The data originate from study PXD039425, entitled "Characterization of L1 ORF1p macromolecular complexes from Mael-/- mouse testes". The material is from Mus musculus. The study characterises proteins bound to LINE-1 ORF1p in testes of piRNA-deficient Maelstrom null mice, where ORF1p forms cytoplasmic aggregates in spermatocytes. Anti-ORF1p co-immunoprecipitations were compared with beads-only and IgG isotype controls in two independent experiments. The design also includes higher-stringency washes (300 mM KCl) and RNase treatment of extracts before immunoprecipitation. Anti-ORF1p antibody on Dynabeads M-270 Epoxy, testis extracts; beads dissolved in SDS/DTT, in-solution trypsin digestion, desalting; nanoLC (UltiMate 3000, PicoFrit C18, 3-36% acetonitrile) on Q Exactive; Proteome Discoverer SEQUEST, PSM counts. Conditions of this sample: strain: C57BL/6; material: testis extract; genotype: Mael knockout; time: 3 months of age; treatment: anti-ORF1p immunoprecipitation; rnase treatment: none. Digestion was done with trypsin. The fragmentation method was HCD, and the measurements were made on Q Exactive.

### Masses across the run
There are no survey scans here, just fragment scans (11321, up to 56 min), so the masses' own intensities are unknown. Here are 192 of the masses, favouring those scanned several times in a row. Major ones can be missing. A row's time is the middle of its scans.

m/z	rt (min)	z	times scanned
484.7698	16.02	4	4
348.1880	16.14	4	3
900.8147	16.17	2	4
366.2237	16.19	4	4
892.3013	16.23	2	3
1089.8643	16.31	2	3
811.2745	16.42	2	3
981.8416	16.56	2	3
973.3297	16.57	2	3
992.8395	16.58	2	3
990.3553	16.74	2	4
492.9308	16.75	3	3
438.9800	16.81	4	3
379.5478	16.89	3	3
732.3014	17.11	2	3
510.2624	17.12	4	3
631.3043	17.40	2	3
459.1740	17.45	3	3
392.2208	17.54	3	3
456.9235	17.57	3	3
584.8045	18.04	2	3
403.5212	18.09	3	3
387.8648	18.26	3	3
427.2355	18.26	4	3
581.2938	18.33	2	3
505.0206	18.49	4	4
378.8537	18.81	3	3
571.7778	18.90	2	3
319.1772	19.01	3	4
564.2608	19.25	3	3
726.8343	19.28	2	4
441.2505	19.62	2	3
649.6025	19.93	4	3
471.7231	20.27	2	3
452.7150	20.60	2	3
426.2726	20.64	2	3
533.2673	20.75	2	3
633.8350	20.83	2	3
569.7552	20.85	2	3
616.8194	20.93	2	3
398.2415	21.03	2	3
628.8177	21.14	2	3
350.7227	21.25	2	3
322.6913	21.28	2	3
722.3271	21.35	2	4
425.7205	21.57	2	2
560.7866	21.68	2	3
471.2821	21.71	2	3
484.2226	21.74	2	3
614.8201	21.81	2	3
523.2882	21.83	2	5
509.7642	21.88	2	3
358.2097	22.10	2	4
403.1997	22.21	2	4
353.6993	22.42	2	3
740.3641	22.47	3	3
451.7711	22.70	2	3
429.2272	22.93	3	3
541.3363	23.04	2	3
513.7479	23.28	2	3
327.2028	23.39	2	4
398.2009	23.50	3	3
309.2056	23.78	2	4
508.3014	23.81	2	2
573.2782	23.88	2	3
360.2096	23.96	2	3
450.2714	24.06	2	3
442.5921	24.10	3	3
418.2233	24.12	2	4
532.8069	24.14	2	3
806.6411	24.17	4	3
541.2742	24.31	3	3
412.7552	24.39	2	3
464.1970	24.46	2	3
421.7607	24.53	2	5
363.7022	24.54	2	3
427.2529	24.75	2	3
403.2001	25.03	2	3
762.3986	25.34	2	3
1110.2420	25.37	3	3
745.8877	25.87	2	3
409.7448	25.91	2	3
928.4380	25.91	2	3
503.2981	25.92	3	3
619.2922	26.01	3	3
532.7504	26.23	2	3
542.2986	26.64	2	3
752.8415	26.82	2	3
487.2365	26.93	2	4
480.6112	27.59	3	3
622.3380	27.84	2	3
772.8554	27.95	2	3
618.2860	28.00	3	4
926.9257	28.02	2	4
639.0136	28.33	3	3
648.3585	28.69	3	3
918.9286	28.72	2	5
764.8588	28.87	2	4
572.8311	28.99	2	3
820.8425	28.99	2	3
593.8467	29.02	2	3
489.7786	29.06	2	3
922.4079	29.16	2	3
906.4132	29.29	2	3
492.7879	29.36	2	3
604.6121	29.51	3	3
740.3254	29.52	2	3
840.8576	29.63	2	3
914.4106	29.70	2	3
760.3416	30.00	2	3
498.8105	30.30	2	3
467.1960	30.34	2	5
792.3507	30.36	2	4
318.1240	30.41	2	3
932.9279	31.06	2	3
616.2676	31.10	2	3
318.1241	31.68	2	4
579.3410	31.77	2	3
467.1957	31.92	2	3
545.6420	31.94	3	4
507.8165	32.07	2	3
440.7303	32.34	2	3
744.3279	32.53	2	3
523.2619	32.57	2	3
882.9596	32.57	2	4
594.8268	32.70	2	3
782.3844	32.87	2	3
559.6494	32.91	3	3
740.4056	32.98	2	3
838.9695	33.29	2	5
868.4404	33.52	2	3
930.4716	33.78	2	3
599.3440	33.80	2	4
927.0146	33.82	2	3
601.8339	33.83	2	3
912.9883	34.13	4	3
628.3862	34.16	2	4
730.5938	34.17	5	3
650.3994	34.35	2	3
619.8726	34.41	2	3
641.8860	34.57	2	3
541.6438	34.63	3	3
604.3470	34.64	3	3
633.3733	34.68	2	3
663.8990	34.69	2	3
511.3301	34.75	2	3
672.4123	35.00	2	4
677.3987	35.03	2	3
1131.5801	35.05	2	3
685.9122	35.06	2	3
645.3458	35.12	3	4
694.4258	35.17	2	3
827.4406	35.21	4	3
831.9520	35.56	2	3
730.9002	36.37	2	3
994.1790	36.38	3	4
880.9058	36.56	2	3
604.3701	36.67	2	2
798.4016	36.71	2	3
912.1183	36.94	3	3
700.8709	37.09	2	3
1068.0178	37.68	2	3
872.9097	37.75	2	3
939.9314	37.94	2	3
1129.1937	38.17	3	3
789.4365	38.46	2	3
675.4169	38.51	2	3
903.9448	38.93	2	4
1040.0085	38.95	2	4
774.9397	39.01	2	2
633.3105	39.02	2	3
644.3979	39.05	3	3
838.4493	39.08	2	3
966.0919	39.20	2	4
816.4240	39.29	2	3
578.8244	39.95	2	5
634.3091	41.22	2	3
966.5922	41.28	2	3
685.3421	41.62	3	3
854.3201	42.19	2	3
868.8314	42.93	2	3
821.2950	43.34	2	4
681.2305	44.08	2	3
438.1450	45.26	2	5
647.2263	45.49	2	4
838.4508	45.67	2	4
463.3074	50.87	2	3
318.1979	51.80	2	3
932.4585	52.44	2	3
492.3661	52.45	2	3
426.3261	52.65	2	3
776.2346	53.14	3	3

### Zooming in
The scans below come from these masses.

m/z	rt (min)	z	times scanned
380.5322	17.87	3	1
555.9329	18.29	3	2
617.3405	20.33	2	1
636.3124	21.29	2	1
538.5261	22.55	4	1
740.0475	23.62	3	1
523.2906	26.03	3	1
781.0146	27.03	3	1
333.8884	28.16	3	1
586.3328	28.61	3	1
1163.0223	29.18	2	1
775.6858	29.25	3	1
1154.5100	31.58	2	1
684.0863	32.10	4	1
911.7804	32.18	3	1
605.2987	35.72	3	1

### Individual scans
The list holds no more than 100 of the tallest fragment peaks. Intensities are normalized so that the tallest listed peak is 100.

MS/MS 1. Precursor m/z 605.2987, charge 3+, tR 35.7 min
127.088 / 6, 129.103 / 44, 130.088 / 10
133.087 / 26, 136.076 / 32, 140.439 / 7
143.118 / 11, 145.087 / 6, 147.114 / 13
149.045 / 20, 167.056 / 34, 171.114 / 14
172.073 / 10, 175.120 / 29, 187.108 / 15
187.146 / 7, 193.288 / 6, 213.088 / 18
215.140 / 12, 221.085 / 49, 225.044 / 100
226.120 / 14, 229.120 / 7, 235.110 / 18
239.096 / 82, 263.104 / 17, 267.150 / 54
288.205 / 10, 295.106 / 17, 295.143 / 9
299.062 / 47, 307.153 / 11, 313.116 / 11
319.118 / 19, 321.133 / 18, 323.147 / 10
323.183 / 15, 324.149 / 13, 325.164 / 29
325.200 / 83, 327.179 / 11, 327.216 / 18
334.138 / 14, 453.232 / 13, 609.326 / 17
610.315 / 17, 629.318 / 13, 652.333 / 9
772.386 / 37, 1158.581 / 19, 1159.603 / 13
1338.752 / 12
Best candidate: FFFDVGSNKYGVFMR (almost certain, 99%)
Annotation: 136.076 is immonium Y, 175.120 is y1+, 267.150 is a2+, 295.143 is b2+, 453.232 is y3+, 609.326 is y5+, 772.386 is y6+, 1158.581 is y10+

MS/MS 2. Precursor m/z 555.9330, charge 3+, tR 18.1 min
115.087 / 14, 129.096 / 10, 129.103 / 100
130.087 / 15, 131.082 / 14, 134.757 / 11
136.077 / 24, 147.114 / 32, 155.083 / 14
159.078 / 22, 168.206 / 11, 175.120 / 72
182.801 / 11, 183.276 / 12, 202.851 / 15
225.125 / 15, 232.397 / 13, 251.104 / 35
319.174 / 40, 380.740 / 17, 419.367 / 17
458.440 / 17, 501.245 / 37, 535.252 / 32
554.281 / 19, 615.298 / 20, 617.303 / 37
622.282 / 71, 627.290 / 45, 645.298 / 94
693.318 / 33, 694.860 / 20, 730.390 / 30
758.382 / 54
Best candidate: GRTADGSLQSASSEGSR (almost certain, 99%)
Annotation: 131.082 is internal-SA-CO, 159.078 is internal-SA, 175.120 is y1+, 319.174 is y3+, 501.245 is b5+, 535.252 is y5+, 617.303 is a7+, 622.282 is y6+, 627.290 is b7-H2O+, 645.298 is b7+, 693.318 is y7+, 730.390 is a8+, 758.382 is b8+

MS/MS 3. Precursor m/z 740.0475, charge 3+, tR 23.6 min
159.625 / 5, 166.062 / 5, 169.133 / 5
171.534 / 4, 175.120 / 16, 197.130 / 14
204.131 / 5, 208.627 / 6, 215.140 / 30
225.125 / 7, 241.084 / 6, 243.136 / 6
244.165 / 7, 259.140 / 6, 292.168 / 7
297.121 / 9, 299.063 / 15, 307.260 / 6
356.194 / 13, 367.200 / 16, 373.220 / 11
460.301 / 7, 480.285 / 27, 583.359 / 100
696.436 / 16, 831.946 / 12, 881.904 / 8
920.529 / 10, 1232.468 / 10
Best candidate: EIGQQGQENADKSHIPLPTR (highly likely, 90%)
Annotation: 175.120 is y1+, 215.140 is a2+, 225.125 is b2-H2O+, 243.136 is b2+, 259.140 is y2-NH3+, 356.194 is y3-NH3+, 373.220 is y3+, 583.359 is y5+, 696.436 is y6+, 831.946 is y15++, 920.529 is y8+

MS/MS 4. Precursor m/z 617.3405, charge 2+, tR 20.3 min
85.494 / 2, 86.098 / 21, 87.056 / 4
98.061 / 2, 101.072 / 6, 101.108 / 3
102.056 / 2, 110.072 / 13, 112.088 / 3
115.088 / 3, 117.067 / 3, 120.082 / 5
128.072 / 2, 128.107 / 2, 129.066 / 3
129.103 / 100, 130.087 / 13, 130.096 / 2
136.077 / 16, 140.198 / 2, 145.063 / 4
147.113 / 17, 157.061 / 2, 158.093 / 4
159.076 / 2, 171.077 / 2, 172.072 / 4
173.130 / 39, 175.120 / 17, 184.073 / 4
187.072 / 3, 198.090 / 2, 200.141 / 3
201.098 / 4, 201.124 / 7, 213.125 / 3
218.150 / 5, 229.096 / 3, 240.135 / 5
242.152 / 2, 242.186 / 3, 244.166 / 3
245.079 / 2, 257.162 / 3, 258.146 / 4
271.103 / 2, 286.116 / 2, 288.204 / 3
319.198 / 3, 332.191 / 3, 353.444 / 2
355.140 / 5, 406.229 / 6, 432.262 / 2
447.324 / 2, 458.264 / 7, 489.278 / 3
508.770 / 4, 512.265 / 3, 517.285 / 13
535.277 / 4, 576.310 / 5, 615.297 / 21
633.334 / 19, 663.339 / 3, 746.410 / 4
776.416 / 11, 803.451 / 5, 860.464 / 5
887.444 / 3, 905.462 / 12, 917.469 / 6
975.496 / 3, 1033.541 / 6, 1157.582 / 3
Best candidate: SLKELQESTAK (almost certain, 99%)
Annotation: 86.098 is immonium L/I, 101.072 is immonium Q, 101.108 is immonium K, 102.056 is immonium E, 129.103 is y1-H2O+, 130.087 is y1-NH3+, 147.113 is y1+, 173.130 is a2+, 200.141 is y2-H2O+, 201.124 is b2+, 218.150 is y2+, 319.198 is y3+, 406.229 is y4+, 458.264 is b4+, 508.770 is b9++, 517.285 is y9++, 535.277 is y5+, 663.339 is y6+, 776.416 is y7+, 887.444 is y8-H2O+, 905.462 is y8+, 1033.541 is y9+

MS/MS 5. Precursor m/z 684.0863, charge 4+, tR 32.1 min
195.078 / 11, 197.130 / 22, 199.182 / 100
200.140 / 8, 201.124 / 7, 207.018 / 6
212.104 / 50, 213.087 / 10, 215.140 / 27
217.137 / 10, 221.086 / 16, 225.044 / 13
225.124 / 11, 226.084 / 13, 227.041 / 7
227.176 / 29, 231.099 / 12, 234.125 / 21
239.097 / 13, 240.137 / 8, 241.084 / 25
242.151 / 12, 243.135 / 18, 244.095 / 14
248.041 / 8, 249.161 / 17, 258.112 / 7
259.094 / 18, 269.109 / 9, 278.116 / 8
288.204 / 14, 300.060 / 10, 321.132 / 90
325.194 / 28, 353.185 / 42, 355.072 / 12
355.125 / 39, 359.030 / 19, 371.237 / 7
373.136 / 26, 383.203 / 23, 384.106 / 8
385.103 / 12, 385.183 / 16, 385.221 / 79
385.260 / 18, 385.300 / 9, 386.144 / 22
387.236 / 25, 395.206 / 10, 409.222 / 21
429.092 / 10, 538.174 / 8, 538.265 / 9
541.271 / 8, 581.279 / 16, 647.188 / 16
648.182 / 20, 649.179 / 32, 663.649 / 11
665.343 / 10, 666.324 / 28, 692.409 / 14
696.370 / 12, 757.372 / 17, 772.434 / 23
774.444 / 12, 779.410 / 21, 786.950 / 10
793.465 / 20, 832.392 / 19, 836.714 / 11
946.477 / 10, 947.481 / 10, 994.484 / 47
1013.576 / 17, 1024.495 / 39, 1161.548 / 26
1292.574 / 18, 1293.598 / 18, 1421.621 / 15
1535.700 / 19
Best candidate: IIEENFPNLKNEMHMNIQEAYR (almost certain, 99%)
Annotation: 199.182 is a2+, 227.176 is b2+, 355.125 is internal-EEN-H2O, 373.136 is internal-EEN, 409.222 is y3+, 538.265 is y4+, 581.279 is y9++, 666.324 is y5+, 696.370 is internal-PNLKNE, 779.410 is y6+, 832.392 is y13++, 994.484 is y16++, 1024.495 is y8+, 1161.548 is y9+

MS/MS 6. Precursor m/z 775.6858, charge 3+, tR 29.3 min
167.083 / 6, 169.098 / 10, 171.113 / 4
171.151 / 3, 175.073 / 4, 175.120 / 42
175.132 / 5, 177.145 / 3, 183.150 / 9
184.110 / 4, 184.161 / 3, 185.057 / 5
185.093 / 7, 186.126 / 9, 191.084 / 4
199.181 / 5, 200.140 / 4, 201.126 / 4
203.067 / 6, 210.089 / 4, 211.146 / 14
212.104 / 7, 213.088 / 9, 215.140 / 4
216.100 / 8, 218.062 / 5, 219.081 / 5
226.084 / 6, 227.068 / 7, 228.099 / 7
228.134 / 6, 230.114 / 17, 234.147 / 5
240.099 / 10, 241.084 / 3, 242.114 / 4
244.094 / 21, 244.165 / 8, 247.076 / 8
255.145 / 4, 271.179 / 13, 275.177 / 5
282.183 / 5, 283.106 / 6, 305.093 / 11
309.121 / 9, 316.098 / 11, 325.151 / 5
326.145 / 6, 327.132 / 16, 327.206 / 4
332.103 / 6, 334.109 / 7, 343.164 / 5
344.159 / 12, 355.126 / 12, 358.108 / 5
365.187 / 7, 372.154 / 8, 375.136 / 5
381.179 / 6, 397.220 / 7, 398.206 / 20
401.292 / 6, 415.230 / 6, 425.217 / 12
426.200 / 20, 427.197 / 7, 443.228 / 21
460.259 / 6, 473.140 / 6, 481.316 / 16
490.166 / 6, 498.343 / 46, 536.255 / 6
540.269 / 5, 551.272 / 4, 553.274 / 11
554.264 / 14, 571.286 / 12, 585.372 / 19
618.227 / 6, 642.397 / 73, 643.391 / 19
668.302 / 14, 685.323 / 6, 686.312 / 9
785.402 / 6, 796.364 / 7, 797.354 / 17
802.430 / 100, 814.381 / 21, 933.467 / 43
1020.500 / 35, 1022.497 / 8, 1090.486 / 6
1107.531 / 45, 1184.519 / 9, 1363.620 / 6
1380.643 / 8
Best candidate: QTNVQDQMDSASSMC[Carbamidomethyl]GSPLIR (almost certain, 99%)
Annotation: 167.083 is internal-SP-H2O, 175.073 is internal-SS, 175.120 is y1+, 183.150 is internal-PL-CO, 185.057 is internal-DS-H2O, 185.093 is internal-SP, 191.084 is internal-SM-CO, 200.140 is internal-VQ-CO, 203.067 is internal-DS, 211.146 is internal-PL, 212.104 is b2-H2O+, 213.088 is b2-NH3+, 216.100 is internal-TN, 218.062 is internal-C[Carbamidomethyl]G, 219.081 is internal-SM, 228.134 is internal-VQ, 230.114 is b2+, 242.114 is internal-GSP, 244.094 is internal-QD, 247.076 is internal-MD, 271.179 is y2-NH3+, 305.093 is internal-C[Carbamidomethyl]GS, 316.098 is internal-MDS-H2O, 326.145 is b3-H2O+, 327.132 is b3-NH3+, 334.109 is internal-MDS, 343.164 is internal-VQD, 344.159 is b3+, 372.154 is internal-QDQ, 375.136 is internal-DQM, 401.292 is y3+, 415.230 is a4+, 425.217 is b4-H2O+, 426.200 is b4-NH3+, 443.228 is b4+, 481.316 is y4-NH3+, 490.166 is internal-DQMD, 498.343 is y4+, 553.274 is b5-H2O+, 554.264 is y10++, 571.286 is b5+, 585.372 is y5+, 642.397 is y6+, 668.302 is b6-H2O+, 686.312 is b6+, 785.402 is y7-NH3+, 796.364 is b7-H2O+, 797.354 is b7-NH3+, 802.430 is y7+, 814.381 is b7+, 933.467 is y8+, 1020.500 is y9+, 1107.531 is y10+, 1363.620 is y13-NH3+, 1380.643 is y13+

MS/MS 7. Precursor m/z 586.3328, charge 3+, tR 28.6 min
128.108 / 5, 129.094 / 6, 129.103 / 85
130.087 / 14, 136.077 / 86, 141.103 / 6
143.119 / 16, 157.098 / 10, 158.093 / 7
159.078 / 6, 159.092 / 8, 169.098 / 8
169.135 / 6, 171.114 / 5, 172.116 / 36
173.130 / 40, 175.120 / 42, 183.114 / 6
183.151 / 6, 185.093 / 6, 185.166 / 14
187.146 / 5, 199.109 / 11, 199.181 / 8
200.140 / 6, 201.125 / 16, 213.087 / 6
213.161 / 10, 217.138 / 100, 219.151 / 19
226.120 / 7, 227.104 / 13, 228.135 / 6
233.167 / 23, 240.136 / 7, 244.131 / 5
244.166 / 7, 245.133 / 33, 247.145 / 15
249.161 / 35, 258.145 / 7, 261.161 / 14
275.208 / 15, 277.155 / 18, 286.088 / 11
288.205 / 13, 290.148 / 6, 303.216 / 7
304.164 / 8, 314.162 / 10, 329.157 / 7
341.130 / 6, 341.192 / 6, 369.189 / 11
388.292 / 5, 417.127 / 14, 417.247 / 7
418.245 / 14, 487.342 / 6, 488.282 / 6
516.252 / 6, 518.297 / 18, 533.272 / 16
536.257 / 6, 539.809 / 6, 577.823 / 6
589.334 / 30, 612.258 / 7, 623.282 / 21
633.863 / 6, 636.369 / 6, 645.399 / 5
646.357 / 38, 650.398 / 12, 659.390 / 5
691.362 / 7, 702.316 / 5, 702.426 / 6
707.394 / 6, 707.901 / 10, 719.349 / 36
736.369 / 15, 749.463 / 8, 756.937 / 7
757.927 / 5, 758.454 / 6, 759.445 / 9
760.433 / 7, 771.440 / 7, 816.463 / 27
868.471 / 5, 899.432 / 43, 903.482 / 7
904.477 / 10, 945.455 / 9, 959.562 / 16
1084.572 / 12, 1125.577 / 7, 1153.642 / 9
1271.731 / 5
Best candidate: MLVFLGHTNVEQIKK (almost certain, 99%)
Annotation: 129.103 is y1-H2O+, 130.087 is y1-NH3+, 217.138 is a2+, 245.133 is b2+, 275.208 is y2+, 388.292 is y3+, 539.809 is y9-H2O++, 633.863 is y11++, 645.399 is y5+, 707.394 is y12++, 707.901 is y12++ iso1, 756.937 is y13++, 959.562 is y8+, 1153.642 is y10+

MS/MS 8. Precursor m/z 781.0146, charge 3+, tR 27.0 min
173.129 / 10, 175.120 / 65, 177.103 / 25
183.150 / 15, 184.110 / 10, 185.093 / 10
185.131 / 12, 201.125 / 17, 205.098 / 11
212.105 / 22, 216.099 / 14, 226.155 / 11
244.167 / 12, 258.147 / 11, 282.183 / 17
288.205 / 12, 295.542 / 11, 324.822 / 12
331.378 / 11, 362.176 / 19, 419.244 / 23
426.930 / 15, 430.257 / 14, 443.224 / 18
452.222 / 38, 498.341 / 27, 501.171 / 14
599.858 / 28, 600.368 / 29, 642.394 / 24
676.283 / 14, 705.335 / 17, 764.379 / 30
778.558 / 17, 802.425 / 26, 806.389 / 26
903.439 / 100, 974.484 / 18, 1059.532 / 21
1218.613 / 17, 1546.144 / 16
Compared with scan 6, this peptide measures about 15.99 Da heavier. The peaks in common include that scan's b4+, y1+, y4+, y6+ and y7+.
Best candidate: QTNVQDQMDSASSM[Oxidation]C[Carbamidomethyl]GSPLIR (about even, 50%) or QTNVQDQM[Oxidation]DSASSMC[Carbamidomethyl]GSPLIR (about even, 40%)
The doubt is over which residue is modified.
Annotation under the best match: 175.120 is y1+, 212.105 is b2-H2O+, 288.205 is y2+, 443.224 is b4+, 498.341 is y4+, 642.394 is y6+, 802.425 is y7+, 1059.532 is y10-CH4SO+

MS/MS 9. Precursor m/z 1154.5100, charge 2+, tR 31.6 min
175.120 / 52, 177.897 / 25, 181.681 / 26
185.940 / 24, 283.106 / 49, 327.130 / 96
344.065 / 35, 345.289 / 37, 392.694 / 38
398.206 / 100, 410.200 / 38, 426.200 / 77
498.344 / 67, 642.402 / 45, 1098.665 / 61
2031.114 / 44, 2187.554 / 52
Against scan 6, this peptide measures about 17.03 Da lighter. Recurring here: scan 6's y1+, y4+ and y6+. Shifted by that mass: scan 6's b3+ to 327.130, b4+ to 426.200.
Best candidate: [Gln->pyro-Glu]-QTNVQDQMDSASSMC[Carbamidomethyl]GSPLIR (highly likely, 90%)
Annotation: 175.120 is y1+, 327.130 is b3+, 398.206 is a4+, 426.200 is b4+, 498.344 is y4+, 642.402 is y6+

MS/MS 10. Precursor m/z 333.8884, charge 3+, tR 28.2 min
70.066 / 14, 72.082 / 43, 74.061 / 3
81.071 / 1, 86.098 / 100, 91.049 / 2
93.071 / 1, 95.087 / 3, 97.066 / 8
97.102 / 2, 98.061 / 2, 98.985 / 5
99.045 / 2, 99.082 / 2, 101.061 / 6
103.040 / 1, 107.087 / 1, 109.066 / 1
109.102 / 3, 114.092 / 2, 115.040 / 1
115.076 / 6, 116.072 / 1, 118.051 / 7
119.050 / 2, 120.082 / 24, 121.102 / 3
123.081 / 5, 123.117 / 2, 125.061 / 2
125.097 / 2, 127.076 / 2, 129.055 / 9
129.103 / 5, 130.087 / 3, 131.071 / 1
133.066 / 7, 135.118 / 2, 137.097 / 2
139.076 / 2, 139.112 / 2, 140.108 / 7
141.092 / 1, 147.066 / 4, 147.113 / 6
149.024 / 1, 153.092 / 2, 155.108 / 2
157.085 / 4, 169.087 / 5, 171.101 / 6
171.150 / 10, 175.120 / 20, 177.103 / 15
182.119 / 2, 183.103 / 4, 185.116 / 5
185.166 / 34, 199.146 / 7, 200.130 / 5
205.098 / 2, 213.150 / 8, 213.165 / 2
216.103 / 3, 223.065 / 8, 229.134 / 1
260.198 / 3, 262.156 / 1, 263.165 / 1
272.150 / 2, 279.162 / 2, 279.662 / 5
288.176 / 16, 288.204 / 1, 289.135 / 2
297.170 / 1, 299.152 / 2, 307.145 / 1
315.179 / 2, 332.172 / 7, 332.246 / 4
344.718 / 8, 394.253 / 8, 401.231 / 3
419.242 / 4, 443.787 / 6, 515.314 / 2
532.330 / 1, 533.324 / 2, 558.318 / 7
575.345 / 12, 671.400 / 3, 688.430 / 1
Best candidate: LVVLPFRR (almost certain, 99%)
Annotation: 70.066 is immonium P, 72.082 is immonium V, 86.098 is immonium L/I, 120.082 is immonium F, 171.150 is internal-VV-CO, 175.120 is y1+, 185.166 is a2+, 199.146 is internal-VV, 279.662 is y4-NH3++, 288.176 is y4++, 344.718 is y5++, 394.253 is y6++, 401.231 is internal-PFR, 443.787 is y7++, 558.318 is y4-NH3+, 575.345 is y4+, 671.400 is y5-NH3+, 688.430 is y5+

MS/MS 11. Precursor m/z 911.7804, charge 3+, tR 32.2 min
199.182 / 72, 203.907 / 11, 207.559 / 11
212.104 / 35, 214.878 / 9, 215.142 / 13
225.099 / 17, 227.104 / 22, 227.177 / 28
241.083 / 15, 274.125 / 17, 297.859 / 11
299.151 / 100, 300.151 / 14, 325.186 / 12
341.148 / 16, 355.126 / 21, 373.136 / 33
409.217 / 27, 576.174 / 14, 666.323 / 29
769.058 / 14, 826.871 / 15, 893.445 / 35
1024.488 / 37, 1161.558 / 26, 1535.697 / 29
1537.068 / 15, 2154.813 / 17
Same neutral mass as scan 5, in a different charge state and at about the same time. Recurring here: scan 5's b2+, y3+, y5+, y8+ and y9+.
Best candidate: IIEENFPNLKNEMHMNIQEAYR (highly likely, 90%)
Annotation: 199.182 is a2+, 227.177 is b2+, 325.186 is internal-PNL, 355.126 is internal-EEN-H2O, 373.136 is internal-EEN, 409.217 is y3+, 666.323 is y5+, 893.445 is y7+, 1024.488 is y8+, 1161.558 is y9+, 1535.697 is y12+

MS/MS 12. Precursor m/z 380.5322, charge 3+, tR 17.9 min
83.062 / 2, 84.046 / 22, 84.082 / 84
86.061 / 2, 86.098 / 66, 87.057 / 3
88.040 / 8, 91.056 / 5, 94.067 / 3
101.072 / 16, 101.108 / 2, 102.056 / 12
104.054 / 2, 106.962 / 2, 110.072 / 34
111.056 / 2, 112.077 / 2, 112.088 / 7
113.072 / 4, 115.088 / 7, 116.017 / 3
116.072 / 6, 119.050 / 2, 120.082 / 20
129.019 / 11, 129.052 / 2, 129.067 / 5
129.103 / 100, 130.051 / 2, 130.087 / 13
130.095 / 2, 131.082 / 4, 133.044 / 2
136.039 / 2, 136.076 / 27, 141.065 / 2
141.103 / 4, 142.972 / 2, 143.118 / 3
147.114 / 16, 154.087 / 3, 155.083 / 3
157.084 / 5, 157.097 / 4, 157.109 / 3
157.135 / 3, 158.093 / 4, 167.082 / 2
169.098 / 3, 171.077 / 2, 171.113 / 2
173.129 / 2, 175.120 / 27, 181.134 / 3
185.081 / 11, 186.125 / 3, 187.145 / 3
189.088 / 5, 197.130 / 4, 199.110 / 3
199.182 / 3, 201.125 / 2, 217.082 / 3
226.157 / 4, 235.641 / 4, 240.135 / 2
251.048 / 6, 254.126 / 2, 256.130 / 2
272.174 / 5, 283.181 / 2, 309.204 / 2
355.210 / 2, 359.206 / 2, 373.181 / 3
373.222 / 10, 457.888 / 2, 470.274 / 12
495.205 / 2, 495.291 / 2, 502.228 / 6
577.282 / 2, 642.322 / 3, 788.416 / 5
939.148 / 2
Best candidate: DTREPAPPTR (highly likely, 90%)
Annotation: 84.046 is immonium E-H2O, 88.040 is a1+, 102.056 is immonium E, 112.088 is immonium R-NH3, 157.109 is y1-H2O+, 158.093 is y1-NH3+, 175.120 is y1+, 189.088 is a2+, 217.082 is b2+, 235.641 is y4++, 355.210 is y3-H2O+, 373.181 is b3+, 373.222 is y3+, 470.274 is y4+, 502.228 is b4+

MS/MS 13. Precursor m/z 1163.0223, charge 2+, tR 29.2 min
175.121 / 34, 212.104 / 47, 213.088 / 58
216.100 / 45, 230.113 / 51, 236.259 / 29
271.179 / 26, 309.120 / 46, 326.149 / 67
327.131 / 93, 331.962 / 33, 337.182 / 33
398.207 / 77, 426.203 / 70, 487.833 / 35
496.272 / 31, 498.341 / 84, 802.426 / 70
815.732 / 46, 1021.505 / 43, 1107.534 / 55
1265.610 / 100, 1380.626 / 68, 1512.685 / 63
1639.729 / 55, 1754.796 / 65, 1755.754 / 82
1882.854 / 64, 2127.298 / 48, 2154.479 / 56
The same neutral mass as scan 6, in a different charge state and at about the same time. Recurring here: scan 6's b2+, y1+, y4+, y7+, y10+ and y13+.
Best candidate: QTNVQDQMDSASSMC[Carbamidomethyl]GSPLIR (highly likely, 90%)
Annotation: 175.121 is y1+, 212.104 is b2-H2O+, 213.088 is b2-NH3+, 216.100 is internal-TN, 230.113 is b2+, 271.179 is y2-NH3+, 326.149 is b3-H2O+, 327.131 is b3-NH3+, 426.203 is b4-NH3+, 498.341 is y4+, 802.426 is y7+, 1107.534 is y10+, 1265.610 is y12+, 1380.626 is y13+, 1639.729 is y15+

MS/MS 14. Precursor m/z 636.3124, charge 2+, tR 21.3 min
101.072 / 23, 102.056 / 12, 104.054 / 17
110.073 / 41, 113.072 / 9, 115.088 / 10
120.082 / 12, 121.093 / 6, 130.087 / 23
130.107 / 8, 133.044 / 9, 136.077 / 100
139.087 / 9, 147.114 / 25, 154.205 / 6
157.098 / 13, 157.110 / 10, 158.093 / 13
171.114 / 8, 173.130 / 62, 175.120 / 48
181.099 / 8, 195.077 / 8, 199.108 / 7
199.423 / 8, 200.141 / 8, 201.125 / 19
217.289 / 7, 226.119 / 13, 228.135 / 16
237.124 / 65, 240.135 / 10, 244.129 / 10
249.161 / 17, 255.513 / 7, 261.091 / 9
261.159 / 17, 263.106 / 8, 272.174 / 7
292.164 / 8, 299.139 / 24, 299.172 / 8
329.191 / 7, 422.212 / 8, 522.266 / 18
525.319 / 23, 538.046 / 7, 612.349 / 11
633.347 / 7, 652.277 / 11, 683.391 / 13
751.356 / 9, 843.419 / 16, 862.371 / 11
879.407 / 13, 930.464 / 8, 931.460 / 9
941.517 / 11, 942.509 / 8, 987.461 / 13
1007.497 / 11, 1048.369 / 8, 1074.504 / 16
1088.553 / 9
Best candidate: TYKQVMEMNK (almost certain, 99%)
Annotation: 101.072 is immonium Q, 102.056 is immonium E, 104.054 is immonium M, 130.087 is y1-NH3+, 136.077 is immonium Y, 147.114 is y1+, 237.124 is a2+, 244.129 is y2-NH3+, 261.159 is y2+, 652.277 is y5+, 751.356 is y6+, 862.371 is y7-NH3+, 879.407 is y7+, 1007.497 is y8+

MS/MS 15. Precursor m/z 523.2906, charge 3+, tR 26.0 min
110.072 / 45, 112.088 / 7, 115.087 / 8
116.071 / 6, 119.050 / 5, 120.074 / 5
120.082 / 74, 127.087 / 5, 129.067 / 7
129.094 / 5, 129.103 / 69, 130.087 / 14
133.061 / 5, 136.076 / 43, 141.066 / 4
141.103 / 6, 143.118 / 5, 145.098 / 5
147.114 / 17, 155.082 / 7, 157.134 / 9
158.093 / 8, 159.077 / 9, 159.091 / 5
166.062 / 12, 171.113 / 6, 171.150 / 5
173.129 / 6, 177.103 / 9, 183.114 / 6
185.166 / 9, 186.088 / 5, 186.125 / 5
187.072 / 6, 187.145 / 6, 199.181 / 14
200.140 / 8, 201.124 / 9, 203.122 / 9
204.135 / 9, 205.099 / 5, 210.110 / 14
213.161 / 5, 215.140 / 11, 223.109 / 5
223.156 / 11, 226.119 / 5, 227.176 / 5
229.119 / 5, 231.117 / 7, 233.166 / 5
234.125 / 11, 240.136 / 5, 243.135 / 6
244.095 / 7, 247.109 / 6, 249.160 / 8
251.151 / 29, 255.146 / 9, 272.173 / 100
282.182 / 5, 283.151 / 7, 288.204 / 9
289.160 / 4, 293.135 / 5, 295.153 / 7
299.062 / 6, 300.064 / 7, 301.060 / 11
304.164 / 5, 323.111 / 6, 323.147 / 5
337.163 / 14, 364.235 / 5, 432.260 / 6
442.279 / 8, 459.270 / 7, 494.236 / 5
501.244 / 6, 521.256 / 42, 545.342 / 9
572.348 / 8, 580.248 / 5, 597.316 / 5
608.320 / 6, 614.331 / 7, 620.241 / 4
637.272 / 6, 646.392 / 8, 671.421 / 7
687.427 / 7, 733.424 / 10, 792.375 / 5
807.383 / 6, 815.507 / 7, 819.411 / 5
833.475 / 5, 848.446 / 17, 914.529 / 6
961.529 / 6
Best candidate: LHIDQIDSTLKER (almost certain, 99%)
Annotation: 110.072 is immonium H, 112.088 is immonium R-NH3, 158.093 is y1-NH3+, 223.156 is a2+, 240.136 is b4++, 251.151 is b2+, 295.153 is b5-H2O++, 304.164 is y2+, 364.235 is b3+, 432.260 is y3+, 545.342 is y4+, 646.392 is y5+, 733.424 is y6+, 848.446 is y7+, 961.529 is y8+

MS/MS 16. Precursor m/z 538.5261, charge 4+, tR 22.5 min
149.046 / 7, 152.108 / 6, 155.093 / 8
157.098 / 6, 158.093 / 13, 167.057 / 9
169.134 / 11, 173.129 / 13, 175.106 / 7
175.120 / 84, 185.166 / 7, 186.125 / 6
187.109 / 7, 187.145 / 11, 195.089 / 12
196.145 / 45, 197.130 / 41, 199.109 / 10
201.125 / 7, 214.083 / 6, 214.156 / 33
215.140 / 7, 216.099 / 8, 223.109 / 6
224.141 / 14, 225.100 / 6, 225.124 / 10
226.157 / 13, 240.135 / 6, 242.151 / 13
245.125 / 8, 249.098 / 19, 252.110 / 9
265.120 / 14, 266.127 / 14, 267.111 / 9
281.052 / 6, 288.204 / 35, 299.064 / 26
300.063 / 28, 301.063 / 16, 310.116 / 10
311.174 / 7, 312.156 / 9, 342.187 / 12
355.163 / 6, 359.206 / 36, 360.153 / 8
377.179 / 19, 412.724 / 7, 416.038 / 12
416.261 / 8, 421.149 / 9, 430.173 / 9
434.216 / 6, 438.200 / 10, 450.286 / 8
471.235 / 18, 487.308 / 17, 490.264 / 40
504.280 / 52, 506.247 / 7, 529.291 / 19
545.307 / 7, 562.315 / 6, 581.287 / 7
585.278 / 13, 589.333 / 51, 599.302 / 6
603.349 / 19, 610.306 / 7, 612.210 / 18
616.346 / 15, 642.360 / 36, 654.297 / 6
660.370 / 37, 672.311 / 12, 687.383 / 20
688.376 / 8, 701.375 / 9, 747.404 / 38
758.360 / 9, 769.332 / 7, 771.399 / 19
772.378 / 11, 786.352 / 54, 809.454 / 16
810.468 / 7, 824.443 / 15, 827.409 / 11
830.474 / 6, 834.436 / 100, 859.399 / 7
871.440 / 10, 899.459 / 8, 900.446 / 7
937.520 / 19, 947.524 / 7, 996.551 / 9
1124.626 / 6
Best candidate: YEHNVTFHSVLHAEKPSR (almost certain, 99%)
Annotation: 158.093 is y1-NH3+, 175.120 is y1+, 245.125 is y2-NH3+, 265.120 is a2+, 359.206 is y3+, 412.724 is y7++, 430.173 is b3+, 562.315 is y10++, 616.346 is y5+, 687.383 is y6+, 824.443 is y7+, 937.520 is y8+

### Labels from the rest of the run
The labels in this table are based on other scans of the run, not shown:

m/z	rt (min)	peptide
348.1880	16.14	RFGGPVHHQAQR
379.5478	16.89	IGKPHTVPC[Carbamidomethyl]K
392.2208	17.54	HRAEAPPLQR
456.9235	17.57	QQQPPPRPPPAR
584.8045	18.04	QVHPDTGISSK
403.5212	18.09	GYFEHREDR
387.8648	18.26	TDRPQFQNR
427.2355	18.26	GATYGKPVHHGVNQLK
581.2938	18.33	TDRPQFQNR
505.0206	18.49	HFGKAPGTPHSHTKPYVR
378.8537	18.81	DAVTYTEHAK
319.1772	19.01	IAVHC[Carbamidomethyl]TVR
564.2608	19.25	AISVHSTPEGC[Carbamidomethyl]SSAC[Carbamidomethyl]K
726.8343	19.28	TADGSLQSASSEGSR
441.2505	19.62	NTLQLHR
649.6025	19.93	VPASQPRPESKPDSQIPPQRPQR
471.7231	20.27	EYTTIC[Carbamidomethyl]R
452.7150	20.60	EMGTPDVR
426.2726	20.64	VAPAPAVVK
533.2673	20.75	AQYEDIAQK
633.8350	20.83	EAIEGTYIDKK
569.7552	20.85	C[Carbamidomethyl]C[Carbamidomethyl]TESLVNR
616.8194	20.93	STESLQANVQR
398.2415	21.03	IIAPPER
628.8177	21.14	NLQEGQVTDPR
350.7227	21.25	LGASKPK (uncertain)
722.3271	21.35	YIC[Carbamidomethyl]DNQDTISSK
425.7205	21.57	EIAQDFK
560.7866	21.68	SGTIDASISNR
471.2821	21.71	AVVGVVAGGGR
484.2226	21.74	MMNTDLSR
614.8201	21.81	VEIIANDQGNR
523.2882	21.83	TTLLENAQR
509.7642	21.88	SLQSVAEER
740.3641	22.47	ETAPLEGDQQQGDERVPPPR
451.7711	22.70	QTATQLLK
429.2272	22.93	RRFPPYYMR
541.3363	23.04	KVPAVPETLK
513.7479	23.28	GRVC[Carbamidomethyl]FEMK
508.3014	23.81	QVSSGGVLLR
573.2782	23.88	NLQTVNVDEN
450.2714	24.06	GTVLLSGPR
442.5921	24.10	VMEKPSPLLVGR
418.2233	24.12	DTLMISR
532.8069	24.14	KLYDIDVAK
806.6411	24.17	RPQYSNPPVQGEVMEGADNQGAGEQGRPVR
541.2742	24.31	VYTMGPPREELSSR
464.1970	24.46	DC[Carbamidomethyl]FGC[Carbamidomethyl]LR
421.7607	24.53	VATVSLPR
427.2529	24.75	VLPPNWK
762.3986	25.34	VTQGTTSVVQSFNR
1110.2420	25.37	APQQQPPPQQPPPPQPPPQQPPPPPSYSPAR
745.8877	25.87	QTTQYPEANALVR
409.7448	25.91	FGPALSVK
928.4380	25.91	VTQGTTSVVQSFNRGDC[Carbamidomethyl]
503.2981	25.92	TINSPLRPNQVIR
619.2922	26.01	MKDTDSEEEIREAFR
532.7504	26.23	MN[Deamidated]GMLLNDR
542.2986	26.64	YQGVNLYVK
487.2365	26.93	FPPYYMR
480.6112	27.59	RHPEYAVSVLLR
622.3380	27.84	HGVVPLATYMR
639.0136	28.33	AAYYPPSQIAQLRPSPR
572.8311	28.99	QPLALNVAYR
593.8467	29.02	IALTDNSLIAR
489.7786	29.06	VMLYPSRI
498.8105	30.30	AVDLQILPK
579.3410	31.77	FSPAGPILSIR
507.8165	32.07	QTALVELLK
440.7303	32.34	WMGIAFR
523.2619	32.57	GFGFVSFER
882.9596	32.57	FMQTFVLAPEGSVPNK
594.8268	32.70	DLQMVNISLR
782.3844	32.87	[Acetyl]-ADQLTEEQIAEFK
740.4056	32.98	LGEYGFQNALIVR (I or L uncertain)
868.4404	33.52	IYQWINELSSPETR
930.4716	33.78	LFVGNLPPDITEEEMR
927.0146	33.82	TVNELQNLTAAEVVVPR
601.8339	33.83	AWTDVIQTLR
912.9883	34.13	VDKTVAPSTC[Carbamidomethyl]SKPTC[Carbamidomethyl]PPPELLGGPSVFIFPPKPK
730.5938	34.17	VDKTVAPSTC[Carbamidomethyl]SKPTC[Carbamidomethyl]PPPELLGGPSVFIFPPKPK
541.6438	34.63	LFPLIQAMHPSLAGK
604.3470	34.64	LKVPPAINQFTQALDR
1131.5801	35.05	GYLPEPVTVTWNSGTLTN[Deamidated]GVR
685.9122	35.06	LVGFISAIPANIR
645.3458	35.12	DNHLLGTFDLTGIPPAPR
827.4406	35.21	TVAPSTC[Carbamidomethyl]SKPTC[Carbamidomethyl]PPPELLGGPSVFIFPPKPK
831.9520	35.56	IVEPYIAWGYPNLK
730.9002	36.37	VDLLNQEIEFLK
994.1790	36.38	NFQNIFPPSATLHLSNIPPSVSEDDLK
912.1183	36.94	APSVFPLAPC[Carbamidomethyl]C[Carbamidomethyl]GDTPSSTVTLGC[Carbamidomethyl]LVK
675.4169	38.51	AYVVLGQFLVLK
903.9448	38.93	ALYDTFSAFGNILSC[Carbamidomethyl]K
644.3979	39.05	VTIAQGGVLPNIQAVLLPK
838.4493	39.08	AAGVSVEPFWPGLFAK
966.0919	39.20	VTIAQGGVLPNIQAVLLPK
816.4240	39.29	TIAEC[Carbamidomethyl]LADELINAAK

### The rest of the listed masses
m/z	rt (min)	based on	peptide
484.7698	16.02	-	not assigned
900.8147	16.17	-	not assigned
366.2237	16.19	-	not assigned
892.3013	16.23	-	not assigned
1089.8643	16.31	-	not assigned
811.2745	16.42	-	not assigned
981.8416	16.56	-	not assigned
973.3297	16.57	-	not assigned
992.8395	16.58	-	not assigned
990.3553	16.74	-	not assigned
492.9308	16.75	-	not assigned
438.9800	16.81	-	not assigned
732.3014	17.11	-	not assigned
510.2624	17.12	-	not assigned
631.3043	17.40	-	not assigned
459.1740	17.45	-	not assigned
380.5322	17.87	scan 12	DTREPAPPTR
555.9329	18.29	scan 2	GRTADGSLQSASSEGSR
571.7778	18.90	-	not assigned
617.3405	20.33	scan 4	SLKELQESTAK
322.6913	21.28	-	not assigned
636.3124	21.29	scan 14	TYKQVMEMNK
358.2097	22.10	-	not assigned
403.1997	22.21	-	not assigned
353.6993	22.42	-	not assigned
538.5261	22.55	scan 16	YEHNVTFHSVLHAEKPSR
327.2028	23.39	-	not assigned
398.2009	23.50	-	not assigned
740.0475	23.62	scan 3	EIGQQGQENADKSHIPLPTR
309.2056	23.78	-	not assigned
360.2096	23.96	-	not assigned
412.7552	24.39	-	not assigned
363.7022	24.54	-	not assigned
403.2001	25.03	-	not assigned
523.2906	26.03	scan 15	LHIDQIDSTLKER
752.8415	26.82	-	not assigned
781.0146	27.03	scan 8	QTNVQDQMDSASSM[Oxidation]C[Carbamidomethyl]GSPLIR (site uncertain)
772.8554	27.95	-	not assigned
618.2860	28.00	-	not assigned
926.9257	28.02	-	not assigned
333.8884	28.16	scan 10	LVVLPFRR
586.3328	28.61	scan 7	MLVFLGHTNVEQIKK
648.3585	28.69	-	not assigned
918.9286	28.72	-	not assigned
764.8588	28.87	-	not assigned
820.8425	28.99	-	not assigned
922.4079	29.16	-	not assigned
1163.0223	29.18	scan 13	QTNVQDQMDSASSMC[Carbamidomethyl]GSPLIR
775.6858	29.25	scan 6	QTNVQDQMDSASSMC[Carbamidomethyl]GSPLIR
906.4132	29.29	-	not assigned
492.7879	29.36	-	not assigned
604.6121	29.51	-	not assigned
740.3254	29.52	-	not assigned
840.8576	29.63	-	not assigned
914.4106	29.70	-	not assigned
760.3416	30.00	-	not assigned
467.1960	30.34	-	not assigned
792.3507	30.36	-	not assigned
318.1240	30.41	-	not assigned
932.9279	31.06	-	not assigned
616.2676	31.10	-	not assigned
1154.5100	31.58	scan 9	[Gln->pyro-Glu]-QTNVQDQMDSASSMC[Carbamidomethyl]GSPLIR
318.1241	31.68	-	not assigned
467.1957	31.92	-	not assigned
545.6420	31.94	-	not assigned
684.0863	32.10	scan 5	IIEENFPNLKNEMHMNIQEAYR
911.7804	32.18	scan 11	IIEENFPNLKNEMHMNIQEAYR
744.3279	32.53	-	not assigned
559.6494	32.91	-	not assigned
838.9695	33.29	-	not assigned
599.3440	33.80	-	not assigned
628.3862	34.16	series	probably an ethoxylated polymer, in a series 44.026 Da apart in neutral mass
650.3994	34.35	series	probably an ethoxylated polymer, in a series 44.026 Da apart in neutral mass
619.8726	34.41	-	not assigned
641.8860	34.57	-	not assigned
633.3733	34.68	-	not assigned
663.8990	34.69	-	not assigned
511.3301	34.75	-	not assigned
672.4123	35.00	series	probably an ethoxylated polymer, in a series 44.026 Da apart in neutral mass
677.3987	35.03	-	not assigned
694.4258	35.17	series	probably an ethoxylated polymer, in a series 44.026 Da apart in neutral mass
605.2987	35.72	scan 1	FFFDVGSNKYGVFMR
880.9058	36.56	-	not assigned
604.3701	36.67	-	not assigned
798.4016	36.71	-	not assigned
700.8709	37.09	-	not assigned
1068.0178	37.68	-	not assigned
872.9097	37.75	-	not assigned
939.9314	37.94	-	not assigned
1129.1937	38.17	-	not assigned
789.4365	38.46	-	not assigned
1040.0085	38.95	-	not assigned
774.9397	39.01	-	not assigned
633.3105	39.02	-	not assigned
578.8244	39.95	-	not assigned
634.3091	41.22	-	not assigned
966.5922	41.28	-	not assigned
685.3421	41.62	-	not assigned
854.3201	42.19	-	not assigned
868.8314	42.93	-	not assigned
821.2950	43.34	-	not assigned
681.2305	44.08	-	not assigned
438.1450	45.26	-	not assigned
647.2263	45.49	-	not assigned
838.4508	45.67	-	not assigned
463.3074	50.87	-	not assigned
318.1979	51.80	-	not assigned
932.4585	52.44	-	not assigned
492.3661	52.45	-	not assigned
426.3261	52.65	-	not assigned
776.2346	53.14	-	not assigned